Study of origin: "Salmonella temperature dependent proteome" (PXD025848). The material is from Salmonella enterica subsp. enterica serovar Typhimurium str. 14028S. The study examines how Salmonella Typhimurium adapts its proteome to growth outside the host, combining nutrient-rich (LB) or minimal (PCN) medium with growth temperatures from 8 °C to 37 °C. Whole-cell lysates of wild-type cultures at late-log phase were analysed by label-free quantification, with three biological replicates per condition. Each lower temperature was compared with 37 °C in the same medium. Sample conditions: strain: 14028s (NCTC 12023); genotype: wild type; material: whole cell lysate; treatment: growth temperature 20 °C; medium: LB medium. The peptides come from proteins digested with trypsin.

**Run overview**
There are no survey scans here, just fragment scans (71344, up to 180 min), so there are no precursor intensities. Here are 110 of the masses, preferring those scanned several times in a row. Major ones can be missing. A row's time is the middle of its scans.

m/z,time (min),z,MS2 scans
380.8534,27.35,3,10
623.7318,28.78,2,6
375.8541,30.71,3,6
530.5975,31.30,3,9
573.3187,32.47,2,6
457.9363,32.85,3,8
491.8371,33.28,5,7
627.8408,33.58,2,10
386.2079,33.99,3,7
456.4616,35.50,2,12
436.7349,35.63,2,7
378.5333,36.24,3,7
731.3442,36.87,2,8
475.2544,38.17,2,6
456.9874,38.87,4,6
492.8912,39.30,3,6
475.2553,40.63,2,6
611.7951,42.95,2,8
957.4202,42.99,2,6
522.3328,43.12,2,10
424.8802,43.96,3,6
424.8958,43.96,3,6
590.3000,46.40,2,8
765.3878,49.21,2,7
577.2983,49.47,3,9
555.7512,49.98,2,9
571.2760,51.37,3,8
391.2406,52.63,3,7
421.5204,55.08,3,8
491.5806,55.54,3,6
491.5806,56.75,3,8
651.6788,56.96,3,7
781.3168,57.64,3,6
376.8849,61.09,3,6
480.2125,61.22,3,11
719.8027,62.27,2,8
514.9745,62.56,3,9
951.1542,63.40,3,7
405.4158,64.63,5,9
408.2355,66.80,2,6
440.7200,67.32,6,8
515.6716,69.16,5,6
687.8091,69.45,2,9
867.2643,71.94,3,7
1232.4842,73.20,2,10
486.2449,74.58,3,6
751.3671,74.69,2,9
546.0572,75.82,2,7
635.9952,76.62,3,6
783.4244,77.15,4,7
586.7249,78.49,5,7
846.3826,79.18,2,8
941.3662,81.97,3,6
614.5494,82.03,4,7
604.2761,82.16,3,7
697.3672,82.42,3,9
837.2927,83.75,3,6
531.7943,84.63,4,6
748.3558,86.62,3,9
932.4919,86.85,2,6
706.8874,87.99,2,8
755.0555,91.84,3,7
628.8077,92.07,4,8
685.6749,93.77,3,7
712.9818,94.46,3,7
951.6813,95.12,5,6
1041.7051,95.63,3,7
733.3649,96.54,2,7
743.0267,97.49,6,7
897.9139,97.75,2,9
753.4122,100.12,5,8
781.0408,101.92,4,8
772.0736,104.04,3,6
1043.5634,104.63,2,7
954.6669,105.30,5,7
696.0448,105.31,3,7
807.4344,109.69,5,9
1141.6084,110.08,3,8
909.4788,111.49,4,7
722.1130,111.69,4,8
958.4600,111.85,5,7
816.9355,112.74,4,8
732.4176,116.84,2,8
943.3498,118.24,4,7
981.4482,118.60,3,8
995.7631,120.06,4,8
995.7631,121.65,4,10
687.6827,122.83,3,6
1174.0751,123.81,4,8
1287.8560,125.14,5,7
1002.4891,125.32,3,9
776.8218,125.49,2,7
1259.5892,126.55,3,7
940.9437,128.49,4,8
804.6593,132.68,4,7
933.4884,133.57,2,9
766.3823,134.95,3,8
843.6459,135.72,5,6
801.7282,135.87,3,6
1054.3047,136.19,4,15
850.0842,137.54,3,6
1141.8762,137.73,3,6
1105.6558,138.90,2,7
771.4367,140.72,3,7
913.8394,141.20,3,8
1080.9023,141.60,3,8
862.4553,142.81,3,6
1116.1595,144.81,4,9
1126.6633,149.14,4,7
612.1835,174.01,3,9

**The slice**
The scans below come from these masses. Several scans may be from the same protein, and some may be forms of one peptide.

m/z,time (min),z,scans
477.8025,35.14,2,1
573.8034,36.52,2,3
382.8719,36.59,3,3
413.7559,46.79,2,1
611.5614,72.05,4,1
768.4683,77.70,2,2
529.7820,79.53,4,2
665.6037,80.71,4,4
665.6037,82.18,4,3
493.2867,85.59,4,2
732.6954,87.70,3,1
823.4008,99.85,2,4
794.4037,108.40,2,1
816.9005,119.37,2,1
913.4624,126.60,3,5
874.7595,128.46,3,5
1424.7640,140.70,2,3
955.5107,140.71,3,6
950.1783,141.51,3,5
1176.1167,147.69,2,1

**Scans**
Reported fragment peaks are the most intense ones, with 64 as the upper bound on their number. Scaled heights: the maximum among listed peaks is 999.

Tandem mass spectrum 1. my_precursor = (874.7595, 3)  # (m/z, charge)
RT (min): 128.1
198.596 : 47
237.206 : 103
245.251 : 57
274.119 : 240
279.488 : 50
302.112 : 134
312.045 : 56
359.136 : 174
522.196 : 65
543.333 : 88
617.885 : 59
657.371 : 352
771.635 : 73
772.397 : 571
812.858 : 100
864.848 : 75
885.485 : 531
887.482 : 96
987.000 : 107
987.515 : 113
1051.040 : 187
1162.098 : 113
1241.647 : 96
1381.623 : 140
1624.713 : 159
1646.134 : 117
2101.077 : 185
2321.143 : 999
Peak identities: 274.119 -> a2; 302.112 -> b2; 359.136 -> b3; 522.196 -> b4; 543.333 -> y4; 657.371 -> y6; 772.397 -> y7; 812.858 -> b14++; 885.485 -> y8; 987.000 -> y18++; 1051.040 -> y19++; 1241.647 -> y12; 1381.623 -> b11; 1624.713 -> b14; 2101.077 -> y19; 2321.143 -> y21
Call: DWGYQLARDEFGGELIDGGPWLK (confidence 0.90)

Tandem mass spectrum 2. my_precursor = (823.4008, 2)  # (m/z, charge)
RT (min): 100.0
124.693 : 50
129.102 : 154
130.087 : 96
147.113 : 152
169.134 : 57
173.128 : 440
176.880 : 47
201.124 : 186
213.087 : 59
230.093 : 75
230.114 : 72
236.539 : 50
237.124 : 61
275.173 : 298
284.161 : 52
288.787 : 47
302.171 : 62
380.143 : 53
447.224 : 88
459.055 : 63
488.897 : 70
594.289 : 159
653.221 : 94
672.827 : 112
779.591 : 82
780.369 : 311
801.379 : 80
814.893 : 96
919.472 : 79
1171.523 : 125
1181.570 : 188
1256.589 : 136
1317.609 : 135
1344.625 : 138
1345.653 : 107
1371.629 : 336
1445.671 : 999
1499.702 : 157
Peak identities: 129.102 -> y1-H2O; 130.087 -> y1-NH3; 147.113 -> y1; 173.128 -> a2; 201.124 -> b2; 275.173 -> y3; 284.161 -> b3-H2O; 302.171 -> b3; 380.143 -> int TYD; 447.224 -> b4-H2O; 672.827 -> y11++; 814.893 -> parent-NH3++; 919.472 -> y8; 1181.570 -> y10; 1256.589 -> b10; 1344.625 -> y11; 1371.629 -> b11; 1445.671 -> y12; 1499.702 -> b13
Call: TVTYDFERLMDGAK (confidence 0.99)

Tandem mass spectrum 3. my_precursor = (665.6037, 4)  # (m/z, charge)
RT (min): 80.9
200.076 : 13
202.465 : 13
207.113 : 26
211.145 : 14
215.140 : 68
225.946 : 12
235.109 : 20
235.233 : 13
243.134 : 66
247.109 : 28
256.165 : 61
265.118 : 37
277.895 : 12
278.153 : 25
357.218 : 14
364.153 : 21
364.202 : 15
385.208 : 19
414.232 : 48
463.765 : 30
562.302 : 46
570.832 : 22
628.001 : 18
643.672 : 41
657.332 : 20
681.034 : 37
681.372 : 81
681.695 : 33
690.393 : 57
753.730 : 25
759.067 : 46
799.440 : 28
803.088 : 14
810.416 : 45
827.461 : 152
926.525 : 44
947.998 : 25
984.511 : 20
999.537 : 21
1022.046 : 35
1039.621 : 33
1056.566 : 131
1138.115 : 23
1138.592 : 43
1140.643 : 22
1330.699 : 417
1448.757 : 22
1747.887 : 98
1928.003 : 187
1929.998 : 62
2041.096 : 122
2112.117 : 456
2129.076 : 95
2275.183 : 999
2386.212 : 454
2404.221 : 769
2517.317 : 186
Peak identities: 207.113 -> int YA-CO; 215.140 -> int IT; 235.109 -> int YA; 243.134 -> int IE; 256.165 -> b3; 278.153 -> y2; 364.153 -> int EYA; 385.208 -> b4; 414.232 -> y7++; 463.765 -> y8++; 562.302 -> y5; 570.832 -> y10++; 657.332 -> b18+++; 681.034 -> y18+++; 681.372 -> y18+++ iso1; 690.393 -> y6; 759.067 -> y20+++; 799.440 -> y14++; 827.461 -> y7; 926.525 -> y8; 1056.566 -> y19++; 1140.643 -> y10; 1928.003 -> y17; 2041.096 -> y18; 2112.117 -> y19; 2275.183 -> y20; 2386.212 -> y21-H2O; 2404.221 -> y21; 2517.317 -> y22
Call: AAIEYAITNDRDSVTLVHKGNIMK (confidence 0.50); else AALEYAITNDRDSVTLVHKGNIMK (confidence 0.50)
The sequence fits with Ile and with Leu.

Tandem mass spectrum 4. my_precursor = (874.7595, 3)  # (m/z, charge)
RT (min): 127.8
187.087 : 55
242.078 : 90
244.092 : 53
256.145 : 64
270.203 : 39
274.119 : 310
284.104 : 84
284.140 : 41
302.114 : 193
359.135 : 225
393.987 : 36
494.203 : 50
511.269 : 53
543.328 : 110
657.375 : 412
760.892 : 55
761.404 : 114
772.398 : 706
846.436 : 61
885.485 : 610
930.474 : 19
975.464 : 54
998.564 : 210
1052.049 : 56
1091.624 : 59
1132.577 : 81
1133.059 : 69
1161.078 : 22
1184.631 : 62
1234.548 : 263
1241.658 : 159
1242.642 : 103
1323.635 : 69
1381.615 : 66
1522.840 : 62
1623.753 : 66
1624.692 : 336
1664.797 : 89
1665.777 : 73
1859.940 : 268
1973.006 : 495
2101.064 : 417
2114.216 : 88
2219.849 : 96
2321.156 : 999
Same precursor as scan 1 and at about the same time. The peaks in common include that scan's b14, y4, y6, y7, y8, y12, y19 and y21.
Peak identities: 244.092 -> int GGE; 256.145 -> int PW-CO; 274.119 -> a2; 284.104 -> b2-H2O; 284.140 -> int PW; 302.114 -> b2; 359.135 -> b3; 543.328 -> y4; 657.375 -> y6; 772.398 -> y7; 885.485 -> y8; 930.474 -> y17++; 998.564 -> y9; 1132.577 -> y20++; 1161.078 -> y21++; 1184.631 -> y11; 1234.548 -> b10; 1241.658 -> y12; 1381.615 -> b11; 1624.692 -> b14; 1859.940 -> y17; 1973.006 -> y18; 2101.064 -> y19; 2321.156 -> y21
Call: DWGYQLARDEFGGELIDGGPWLK (confidence 0.99)

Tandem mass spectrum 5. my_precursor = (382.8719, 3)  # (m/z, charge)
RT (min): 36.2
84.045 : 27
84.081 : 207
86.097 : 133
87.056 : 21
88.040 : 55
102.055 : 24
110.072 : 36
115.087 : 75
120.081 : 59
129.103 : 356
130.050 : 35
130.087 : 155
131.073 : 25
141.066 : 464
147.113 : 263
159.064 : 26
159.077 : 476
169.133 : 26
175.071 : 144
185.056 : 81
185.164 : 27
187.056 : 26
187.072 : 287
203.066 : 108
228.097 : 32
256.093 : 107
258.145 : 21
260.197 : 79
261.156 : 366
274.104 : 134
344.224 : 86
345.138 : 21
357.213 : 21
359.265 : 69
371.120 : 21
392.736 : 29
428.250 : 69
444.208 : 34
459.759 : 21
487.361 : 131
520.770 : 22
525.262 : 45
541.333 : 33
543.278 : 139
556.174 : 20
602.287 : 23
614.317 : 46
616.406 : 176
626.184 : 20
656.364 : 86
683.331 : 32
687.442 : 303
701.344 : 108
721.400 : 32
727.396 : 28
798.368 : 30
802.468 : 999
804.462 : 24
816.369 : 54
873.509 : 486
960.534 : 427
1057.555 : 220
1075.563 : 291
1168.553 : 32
Peak identities: 84.045 -> imm. E-H2O; 84.081 -> imm. K-NH3; 86.097 -> imm. L/I; 88.040 -> imm. D; 102.055 -> imm. E; 129.103 -> y1-H2O; 130.087 -> y1-NH3; 147.113 -> y1; 159.077 -> a2; 175.071 -> int DS-CO; 185.056 -> int DS-H2O; 187.072 -> b2; 203.066 -> int DS; 256.093 -> b3-H2O; 258.145 -> int EK; 260.197 -> y2; 274.104 -> b3; 344.224 -> y6++; 345.138 -> b4; 357.213 -> int EKV; 359.265 -> y3; 392.736 -> y7-H2O++; 428.250 -> y8-H2O++; 444.208 -> b9++; 487.361 -> y4; 616.406 -> y5; 687.442 -> y6; 802.468 -> y7; 873.509 -> y8; 960.534 -> y9; 1057.555 -> y10-H2O; 1075.563 -> y10
Call: ADSADAEKVIK (confidence 0.99)

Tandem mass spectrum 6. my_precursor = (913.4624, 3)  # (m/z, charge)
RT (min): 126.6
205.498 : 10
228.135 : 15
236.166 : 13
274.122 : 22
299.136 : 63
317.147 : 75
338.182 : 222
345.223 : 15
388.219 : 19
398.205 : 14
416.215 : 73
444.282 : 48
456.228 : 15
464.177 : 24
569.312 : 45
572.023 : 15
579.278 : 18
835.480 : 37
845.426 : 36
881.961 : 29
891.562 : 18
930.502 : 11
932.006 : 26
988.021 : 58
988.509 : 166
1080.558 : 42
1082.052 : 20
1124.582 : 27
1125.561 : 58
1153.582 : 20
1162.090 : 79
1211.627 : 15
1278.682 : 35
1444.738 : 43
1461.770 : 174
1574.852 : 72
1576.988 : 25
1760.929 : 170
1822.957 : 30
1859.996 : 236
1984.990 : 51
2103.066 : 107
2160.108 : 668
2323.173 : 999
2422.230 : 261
Peak identities: 228.135 -> int QV; 299.136 -> b3-H2O; 317.147 -> b3; 338.182 -> y2; 388.219 -> a4; 398.205 -> b4-H2O; 416.215 -> b4; 464.177 -> int YGQD; 579.278 -> b5; 835.480 -> y6; 930.502 -> y15++; 988.021 -> y16++; 1080.558 -> y18++; 1153.582 -> y19-NH3++; 1162.090 -> y19++; 1211.627 -> y20++; 1444.738 -> y12-NH3; 1461.770 -> y12; 1574.852 -> y13; 1760.929 -> y14; 1859.996 -> y15; 2160.108 -> y18; 2323.173 -> y19; 2422.230 -> y20
Call: STQVYGQDVWLPAETLDLIRDYR (confidence 0.99)

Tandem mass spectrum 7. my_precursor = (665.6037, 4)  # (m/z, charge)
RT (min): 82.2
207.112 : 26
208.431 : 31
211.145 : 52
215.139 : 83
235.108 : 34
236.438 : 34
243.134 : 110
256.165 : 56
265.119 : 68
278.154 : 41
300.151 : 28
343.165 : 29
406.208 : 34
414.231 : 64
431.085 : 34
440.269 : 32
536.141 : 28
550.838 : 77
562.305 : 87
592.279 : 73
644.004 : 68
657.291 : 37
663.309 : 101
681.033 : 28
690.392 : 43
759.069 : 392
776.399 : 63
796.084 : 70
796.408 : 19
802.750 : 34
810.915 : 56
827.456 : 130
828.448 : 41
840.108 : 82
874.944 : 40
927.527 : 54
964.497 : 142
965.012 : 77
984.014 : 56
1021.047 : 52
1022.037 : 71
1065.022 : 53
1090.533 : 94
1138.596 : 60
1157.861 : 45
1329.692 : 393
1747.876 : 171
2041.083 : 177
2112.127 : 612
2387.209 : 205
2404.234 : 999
Peak identities: 207.112 -> int YA-CO; 215.139 -> int IT; 235.108 -> int YA; 243.134 -> int IE; 256.165 -> b3; 278.154 -> y2; 414.231 -> y7++; 562.305 -> y5; 681.033 -> y18+++; 690.392 -> y6; 759.069 -> y20+++; 827.456 -> y7; 964.497 -> y17++; 1021.047 -> y18++; 2041.083 -> y18; 2112.127 -> y19; 2387.209 -> y21-NH3; 2404.234 -> y21
Call: AAIEYAITNDRDSVTLVHKGNIMK (confidence 0.45); else AALEYAITNDRDSVTLVHKGNIMK (confidence 0.45)
The sequence fits with Ile and with Leu.

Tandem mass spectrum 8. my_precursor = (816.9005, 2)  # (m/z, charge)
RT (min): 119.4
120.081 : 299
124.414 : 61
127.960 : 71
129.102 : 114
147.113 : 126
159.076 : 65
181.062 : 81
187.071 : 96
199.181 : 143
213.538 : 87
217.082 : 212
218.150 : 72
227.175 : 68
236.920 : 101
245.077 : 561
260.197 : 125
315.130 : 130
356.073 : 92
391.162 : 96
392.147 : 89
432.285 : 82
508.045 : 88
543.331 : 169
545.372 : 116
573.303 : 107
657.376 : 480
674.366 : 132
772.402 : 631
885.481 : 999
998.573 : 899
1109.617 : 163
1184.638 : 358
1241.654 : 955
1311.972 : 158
Against scan 1, the neutral mass is about 989.47 Da lighter. The peaks in common include scan 1's y4, y6, y7, y8 and y12. Moved by the same mass: scan 1's b11 to 392.147 (b3 here).
Peak identities: 120.081 -> imm. F; 129.102 -> y1-H2O; 147.113 -> y1; 159.076 -> int GE-CO; 187.071 -> int GE; 199.181 -> int LI-CO; 217.082 -> a2; 227.175 -> int LI; 245.077 -> b2; 260.197 -> y2; 391.162 -> int EFGG; 392.147 -> b3; 543.331 -> y4; 657.376 -> y6; 772.402 -> y7; 885.481 -> y8; 998.573 -> y9; 1184.638 -> y11; 1241.654 -> y12
Call: DEFGGELIDGGPWLK (confidence 0.99)

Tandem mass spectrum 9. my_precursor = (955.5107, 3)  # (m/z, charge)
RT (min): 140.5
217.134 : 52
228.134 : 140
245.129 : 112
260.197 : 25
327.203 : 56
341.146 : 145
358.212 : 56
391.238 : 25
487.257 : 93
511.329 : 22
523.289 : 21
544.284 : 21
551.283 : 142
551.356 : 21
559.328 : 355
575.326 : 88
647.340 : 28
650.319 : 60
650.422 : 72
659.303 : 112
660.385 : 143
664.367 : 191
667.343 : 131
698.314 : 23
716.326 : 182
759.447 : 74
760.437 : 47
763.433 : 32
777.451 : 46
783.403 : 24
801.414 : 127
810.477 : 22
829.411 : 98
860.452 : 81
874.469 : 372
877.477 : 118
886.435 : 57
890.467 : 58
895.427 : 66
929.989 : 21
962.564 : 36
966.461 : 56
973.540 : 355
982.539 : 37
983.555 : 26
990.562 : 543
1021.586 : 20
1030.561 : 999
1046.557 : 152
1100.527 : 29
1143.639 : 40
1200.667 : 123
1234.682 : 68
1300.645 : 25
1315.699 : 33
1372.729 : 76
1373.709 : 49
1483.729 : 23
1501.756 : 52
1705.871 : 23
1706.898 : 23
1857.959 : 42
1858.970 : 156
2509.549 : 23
Peak identities: 228.134 -> b2; 260.197 -> y2; 327.203 -> b3; 341.146 -> int PEN; 391.238 -> y3; 551.283 -> int PENPI; 559.328 -> y5; 650.319 -> b6-NH3; 664.367 -> int PENPII; 667.343 -> b6; 759.447 -> y7; 860.452 -> b8-NH3; 874.469 -> y8; 877.477 -> b8; 962.564 -> a9; 973.540 -> y9; 990.562 -> b9; 1030.561 -> y10; 1143.639 -> y11; 1200.667 -> y12; 1315.699 -> y13; 1372.729 -> y14; 1501.756 -> y15
Call: LNVPENPIIP(ox)FIEGDGIGVDVTPAMLK (confidence 0.99)

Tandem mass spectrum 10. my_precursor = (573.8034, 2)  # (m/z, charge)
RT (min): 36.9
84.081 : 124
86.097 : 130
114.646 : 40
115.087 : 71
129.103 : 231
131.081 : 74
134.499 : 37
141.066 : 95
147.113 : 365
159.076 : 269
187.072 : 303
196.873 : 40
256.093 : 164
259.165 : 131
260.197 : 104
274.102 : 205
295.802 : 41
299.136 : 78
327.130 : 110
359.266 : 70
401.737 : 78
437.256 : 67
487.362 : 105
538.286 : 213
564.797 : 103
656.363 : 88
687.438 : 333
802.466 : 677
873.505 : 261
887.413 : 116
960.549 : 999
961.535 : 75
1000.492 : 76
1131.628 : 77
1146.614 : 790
The same neutral mass as scan 5, at another charge. The peaks in common include that scan's b3, y1, y2, y3, y4, y6, y7 and y8.
Peak identities: 84.081 -> imm. K-NH3; 86.097 -> imm. L/I; 129.103 -> y1-H2O; 147.113 -> y1; 159.076 -> a2; 187.072 -> b2; 256.093 -> b3-H2O; 260.197 -> y2; 274.102 -> b3; 327.130 -> b4-H2O; 359.266 -> y3; 401.737 -> y7++; 437.256 -> y8++; 487.362 -> y4; 538.286 -> y10++; 564.797 -> parent-H2O++; 687.438 -> y6; 802.466 -> y7; 873.505 -> y8; 887.413 -> b9; 1000.492 -> b10
Call: ADSADAEKVIK (confidence 0.99)

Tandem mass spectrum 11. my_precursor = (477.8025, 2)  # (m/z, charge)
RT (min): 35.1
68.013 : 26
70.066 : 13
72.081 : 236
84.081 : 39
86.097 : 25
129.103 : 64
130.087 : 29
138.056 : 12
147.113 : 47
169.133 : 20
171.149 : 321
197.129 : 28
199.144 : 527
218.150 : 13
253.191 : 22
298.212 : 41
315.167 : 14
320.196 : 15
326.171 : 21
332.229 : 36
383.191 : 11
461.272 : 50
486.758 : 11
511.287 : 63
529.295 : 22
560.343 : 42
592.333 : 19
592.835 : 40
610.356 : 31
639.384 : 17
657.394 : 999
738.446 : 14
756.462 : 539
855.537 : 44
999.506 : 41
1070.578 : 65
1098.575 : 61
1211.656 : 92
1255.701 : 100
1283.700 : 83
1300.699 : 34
Peak identities: 70.066 -> imm. P; 72.081 -> imm. V; 84.081 -> imm. K-NH3; 129.103 -> y1-H2O; 130.087 -> y1-NH3; 147.113 -> y1; 169.133 -> int VP-CO; 171.149 -> a2; 197.129 -> int VP; 199.144 -> b2; 298.212 -> b3; 315.167 -> int EGK; 320.196 -> y6-H2O++; 326.171 -> int PVE; 332.229 -> y3; 383.191 -> int PVEG; 461.272 -> y4; 511.287 -> int PVEGK; 560.343 -> y5; 639.384 -> y6-H2O; 657.394 -> y6; 738.446 -> y7-H2O; 756.462 -> y7; 855.537 -> y8
Call: VVVPVEGKK (confidence 0.99)

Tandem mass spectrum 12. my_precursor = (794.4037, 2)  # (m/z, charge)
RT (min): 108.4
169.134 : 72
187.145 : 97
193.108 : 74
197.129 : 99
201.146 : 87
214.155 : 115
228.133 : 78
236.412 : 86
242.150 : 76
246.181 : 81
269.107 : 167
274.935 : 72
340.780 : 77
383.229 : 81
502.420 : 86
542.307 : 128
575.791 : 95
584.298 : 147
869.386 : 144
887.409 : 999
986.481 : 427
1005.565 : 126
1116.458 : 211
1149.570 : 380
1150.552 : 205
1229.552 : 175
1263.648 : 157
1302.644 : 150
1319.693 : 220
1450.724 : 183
Peak identities: 246.181 -> y2; 269.107 -> b2; 1005.565 -> y9; 1116.458 -> b9; 1229.552 -> b10; 1319.693 -> y11; 1450.724 -> y12
Call: HMQWFEAADLIVK (confidence 0.99)

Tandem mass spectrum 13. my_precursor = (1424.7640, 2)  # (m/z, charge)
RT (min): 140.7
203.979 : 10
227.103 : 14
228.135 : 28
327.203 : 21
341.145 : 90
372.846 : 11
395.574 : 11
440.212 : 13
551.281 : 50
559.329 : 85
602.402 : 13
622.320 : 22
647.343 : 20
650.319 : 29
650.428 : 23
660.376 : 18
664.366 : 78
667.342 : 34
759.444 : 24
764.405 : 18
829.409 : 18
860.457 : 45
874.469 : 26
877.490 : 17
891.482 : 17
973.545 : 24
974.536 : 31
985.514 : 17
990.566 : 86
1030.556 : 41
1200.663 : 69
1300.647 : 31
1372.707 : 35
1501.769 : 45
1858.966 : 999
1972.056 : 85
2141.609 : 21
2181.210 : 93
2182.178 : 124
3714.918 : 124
Against scan 9, this peptide measures about 16.00 Da lighter. Shared peaks include scan 9's y5, y7, y8, y9, y10, y12, y14 and y15.
Peak identities: 227.103 -> int PE; 228.135 -> b2; 327.203 -> b3; 341.145 -> int PEN; 440.212 -> int NVPE; 551.281 -> int PENPI; 559.329 -> y5; 650.319 -> b6-NH3; 660.376 -> y6; 664.366 -> int PENPII; 667.342 -> b6; 759.444 -> y7; 764.405 -> b7; 860.457 -> b8-NH3; 874.469 -> y8; 877.490 -> b8; 973.545 -> y9; 990.566 -> b9; 1030.556 -> y10; 1200.663 -> y12; 1372.707 -> y14; 1501.769 -> y15; 1858.966 -> y18; 1972.056 -> y19; 2182.178 -> y21
Call: LNVPENPIIPFIEGDGIGVDVTPAMLK (confidence 0.99)

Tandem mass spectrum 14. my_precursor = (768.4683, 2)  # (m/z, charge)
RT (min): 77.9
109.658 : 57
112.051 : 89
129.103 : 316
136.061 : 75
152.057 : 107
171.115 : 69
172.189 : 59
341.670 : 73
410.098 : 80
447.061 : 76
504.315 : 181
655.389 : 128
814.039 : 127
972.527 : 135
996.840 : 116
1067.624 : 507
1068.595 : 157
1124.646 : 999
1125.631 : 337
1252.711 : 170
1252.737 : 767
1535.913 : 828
Peak identities: 171.115 -> b2; 655.389 -> y7; 1067.624 -> y11; 1124.646 -> y12; 1252.737 -> y13
Call: VAIKGPLTTPVGGGIR (confidence 0.90)

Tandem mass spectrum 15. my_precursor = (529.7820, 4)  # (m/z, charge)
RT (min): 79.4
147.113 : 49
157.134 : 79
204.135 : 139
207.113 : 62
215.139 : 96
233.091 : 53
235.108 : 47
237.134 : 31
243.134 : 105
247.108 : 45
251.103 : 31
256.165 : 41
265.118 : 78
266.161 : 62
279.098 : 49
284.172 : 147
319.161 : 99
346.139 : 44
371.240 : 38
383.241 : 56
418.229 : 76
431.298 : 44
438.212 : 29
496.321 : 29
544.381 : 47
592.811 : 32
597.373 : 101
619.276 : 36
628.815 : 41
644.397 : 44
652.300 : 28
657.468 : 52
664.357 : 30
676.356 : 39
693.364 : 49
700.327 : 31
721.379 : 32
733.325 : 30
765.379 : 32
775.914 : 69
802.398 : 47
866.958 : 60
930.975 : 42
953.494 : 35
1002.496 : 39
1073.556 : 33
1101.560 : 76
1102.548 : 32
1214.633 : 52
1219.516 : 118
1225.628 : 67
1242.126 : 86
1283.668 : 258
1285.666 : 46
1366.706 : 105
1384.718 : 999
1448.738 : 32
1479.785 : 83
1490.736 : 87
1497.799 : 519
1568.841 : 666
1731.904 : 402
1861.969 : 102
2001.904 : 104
Peak identities: 147.113 -> y1; 207.113 -> int YA-CO; 215.139 -> int IT; 235.108 -> int YA; 237.134 -> int VH; 243.134 -> int IE; 256.165 -> b3; 266.161 -> y2-H2O; 284.172 -> y2; 383.241 -> y3; 496.321 -> y4; 597.373 -> y5; 775.914 -> y14-H2O++; 930.975 -> y16++; 1283.668 -> y11; 1366.706 -> y12-H2O; 1384.718 -> y12; 1479.785 -> y13-H2O; 1497.799 -> y13; 1568.841 -> y14; 1731.904 -> y15
Call: AAIEYAITNDRDSVTLVHK (confidence 0.50); else AALEYAITNDRDSVTLVHK (confidence 0.50)
The sequence fits with Ile and with Leu.

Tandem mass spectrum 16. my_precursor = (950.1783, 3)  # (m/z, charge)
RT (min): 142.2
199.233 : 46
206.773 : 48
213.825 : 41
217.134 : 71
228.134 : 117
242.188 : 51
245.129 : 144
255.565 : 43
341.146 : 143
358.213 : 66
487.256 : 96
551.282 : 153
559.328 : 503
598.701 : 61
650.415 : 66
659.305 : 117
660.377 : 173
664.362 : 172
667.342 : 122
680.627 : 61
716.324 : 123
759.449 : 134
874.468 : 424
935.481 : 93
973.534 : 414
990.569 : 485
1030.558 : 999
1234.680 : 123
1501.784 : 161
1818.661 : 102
The same neutral mass as scan 13, in a different charge state. The peaks in common include scan 13's b9, y5, y6, y7, y8, y9, y10 and y15.
Peak identities: 217.134 -> int PF-CO; 228.134 -> b2; 242.188 -> y2-H2O; 245.129 -> int PF; 341.146 -> int PEN; 358.213 -> int IPF; 487.256 -> int PFIE; 551.282 -> int PENPI; 559.328 -> y5; 659.305 -> int PFIEGD; 660.377 -> y6; 667.342 -> b6; 759.449 -> y7; 874.468 -> y8; 973.534 -> y9; 990.569 -> b9; 1030.558 -> y10; 1234.680 -> b11; 1501.784 -> y15
Call: LNVPENPIIPFIEGDGIGVDVTPAMLK (confidence 0.90)

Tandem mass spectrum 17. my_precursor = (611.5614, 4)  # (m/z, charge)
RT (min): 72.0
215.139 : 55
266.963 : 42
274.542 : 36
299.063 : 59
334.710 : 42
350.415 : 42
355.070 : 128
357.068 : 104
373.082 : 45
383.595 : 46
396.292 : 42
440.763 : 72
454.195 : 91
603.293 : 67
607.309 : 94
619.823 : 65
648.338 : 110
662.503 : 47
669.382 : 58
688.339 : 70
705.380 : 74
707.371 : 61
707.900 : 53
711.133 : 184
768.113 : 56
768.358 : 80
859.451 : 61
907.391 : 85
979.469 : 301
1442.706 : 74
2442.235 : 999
Peak identities: 454.195 -> y8++; 603.293 -> y11++; 607.309 -> parent-NH3++++; 619.823 -> b10++; 648.338 -> b11++; 688.339 -> y13++; 768.358 -> y14++; 907.391 -> y8
Call: KIRFPEHC(cam)GIGIKPC(cam)SEEGTK (confidence 0.90)

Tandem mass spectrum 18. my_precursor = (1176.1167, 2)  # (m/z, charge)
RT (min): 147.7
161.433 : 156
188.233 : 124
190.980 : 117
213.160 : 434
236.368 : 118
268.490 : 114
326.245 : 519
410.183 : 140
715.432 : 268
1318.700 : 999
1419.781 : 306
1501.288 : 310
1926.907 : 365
Peak identities: 213.160 -> b2; 326.245 -> b3; 715.432 -> y6; 1318.700 -> y11; 1926.907 -> y16
Call: VILVNDDYTPMEFVIDVLQK (confidence 0.90)

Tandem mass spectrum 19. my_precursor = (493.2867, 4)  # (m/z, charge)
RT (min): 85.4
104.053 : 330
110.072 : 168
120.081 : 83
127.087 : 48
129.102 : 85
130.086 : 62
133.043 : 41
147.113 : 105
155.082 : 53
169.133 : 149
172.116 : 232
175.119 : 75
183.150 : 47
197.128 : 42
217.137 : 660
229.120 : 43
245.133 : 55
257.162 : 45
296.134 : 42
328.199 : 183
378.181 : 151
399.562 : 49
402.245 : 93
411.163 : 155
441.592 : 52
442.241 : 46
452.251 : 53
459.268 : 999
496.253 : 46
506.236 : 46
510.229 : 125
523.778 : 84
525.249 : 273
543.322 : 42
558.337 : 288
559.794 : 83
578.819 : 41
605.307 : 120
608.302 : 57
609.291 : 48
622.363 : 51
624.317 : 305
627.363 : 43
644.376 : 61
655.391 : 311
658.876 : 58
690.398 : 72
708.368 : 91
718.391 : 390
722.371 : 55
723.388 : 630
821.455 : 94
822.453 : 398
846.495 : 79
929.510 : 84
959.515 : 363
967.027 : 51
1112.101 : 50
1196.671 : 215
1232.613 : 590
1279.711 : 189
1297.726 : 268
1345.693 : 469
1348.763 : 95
Peak identities: 175.119 -> y1; 328.199 -> y7++; 402.245 -> y4; 442.241 -> y5-NH3; 452.251 -> b8++; 459.268 -> y5; 558.337 -> y6; 605.307 -> b5; 655.391 -> y7; 690.398 -> a6; 718.391 -> b6; 846.495 -> b7; 1196.671 -> b11-H2O; 1297.726 -> b12-H2O
Call: DYRVAIKGPLTTPVGGGIR (confidence 0.99)
Likely also present: MLDASHVVVFC(cam)AK, charge 3, m/z 492.92; its peaks: 147.113 -> y1; 245.133 -> b2; 378.181 -> y3; 525.249 -> y4; 624.317 -> y5; 723.388 -> y6; 822.453 -> y7; 959.515 -> y8; 1232.613 -> y11; 1345.693 -> y12

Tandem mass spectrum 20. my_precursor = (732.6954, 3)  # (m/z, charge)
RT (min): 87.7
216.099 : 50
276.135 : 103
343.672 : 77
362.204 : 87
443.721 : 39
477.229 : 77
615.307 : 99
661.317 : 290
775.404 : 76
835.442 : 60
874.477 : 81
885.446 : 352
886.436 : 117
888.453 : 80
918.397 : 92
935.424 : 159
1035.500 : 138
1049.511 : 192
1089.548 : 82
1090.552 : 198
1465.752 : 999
Peak identities: none made
Call: unassigned

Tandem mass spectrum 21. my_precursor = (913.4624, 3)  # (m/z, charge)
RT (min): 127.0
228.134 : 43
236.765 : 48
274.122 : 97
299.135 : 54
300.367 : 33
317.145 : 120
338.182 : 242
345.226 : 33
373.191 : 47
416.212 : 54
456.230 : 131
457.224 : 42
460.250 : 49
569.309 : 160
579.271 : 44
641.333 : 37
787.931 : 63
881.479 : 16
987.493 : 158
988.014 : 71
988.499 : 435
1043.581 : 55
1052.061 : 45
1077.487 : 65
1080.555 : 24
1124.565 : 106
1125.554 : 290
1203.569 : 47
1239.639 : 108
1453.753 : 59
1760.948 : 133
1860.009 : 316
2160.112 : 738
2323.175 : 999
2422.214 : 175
The same precursor as scan 6 and at about the same time. Shared peaks include that scan's y2, y14, y15, y16++, y18, y18++, y19 and y20.
Peak identities: 228.134 -> int QV; 299.135 -> b3-H2O; 317.145 -> b3; 338.182 -> y2; 416.212 -> b4; 579.271 -> b5; 787.931 -> y13++; 988.014 -> y16++; 1052.061 -> y17++; 1080.555 -> y18++; 1760.948 -> y14; 1860.009 -> y15; 2160.112 -> y18; 2323.175 -> y19; 2422.214 -> y20
Call: STQVYGQDVWLPAETLDLIRDYR (confidence 0.90)

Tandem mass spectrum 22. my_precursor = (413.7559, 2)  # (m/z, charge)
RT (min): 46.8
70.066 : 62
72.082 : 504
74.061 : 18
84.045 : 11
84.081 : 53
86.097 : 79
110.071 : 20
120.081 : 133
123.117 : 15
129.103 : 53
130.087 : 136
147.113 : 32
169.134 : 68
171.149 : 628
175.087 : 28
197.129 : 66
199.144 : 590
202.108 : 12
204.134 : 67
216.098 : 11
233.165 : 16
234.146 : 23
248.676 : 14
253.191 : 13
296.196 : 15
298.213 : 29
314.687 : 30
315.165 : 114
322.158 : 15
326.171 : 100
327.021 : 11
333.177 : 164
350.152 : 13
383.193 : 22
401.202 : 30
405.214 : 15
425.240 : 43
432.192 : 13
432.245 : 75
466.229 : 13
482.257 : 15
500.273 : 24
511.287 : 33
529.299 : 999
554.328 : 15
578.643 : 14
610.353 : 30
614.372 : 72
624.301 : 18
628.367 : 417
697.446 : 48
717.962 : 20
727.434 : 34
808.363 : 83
Against scan 11, this peptide measures about 128.09 Da lighter. Shared peaks include scan 11's b2, b3 and y1. Shifted by that mass: scan 11's y3 to 204.134 (y2 here), y4 to 333.177 (y3 here), y5 to 432.245 (y4 here), y6 to 529.299 (y5 here), y7 to 628.367 (y6 here).
Peak identities: 70.066 -> imm. P; 72.082 -> imm. V; 84.045 -> imm. E-H2O; 84.081 -> imm. K-NH3; 129.103 -> y1-H2O; 130.087 -> y1-NH3; 147.113 -> y1; 169.134 -> int VP-CO; 171.149 -> a2; 197.129 -> int VP; 199.144 -> b2; 204.134 -> y2; 296.196 -> int VVP; 298.213 -> b3; 314.687 -> y6++; 315.165 -> y3-H2O; 326.171 -> int PVE; 333.177 -> y3; 383.193 -> int PVEG; 425.240 -> int VPVE; 432.245 -> y4; 511.287 -> y5-H2O; 529.299 -> y5; 610.353 -> y6-H2O; 628.367 -> y6; 727.434 -> y7
Call: VVVPVEGK (confidence 0.99)

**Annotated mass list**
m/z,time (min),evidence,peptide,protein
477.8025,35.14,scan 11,VVVPVEGKK,icdA
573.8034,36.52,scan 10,ADSADAEKVIK,icdA
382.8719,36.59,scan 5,ADSADAEKVIK,icdA
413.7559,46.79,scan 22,VVVPVEGK,icdA
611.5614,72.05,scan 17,KIRFPEHC(cam)GIGIKPC(cam)SEEGTK,icdA
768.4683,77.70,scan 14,VAIKGPLTTPVGGGIR,icdA
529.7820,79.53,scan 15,AAIEYAITNDRDSVTLVHK (I or L uncertain),icdA
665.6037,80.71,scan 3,AAIEYAITNDRDSVTLVHKGNIMK (I or L uncertain),icdA
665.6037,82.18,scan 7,AAIEYAITNDRDSVTLVHKGNIMK (I or L uncertain),icdA
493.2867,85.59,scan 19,DYRVAIKGPLTTPVGGGIR,icdA
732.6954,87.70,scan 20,unassigned,-
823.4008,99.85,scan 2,TVTYDFERLMDGAK,icdA
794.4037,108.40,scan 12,HMQWFEAADLIVK,icdA
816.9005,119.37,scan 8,DEFGGELIDGGPWLK,icdA
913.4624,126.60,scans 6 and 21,STQVYGQDVWLPAETLDLIRDYR,icdA
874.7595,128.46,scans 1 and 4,DWGYQLARDEFGGELIDGGPWLK,icdA
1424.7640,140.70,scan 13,LNVPENPIIPFIEGDGIGVDVTPAMLK,icdA
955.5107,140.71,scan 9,LNVPENPIIP(ox)FIEGDGIGVDVTPAMLK,icdA
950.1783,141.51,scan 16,LNVPENPIIPFIEGDGIGVDVTPAMLK,icdA
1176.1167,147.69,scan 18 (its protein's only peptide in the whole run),VILVNDDYTPMEFVIDVLQK,clpS (rests on one peptide)

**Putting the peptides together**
- Scans 1, 2, 3, 4, 5, 6, 7, 8, 9, 10, 11, 12, 13, 14, 15, 16, 17, 19, 21 and 22: 14 peptides of Isocitrate dehydrogenase [NADP] (icdA, A0A0F6B076). These scans cover residues 5-13, 21-47, 74-112, 167-177, 187-207, 212-235, 243-265, 366-378 and 388-401 of its 416 residues.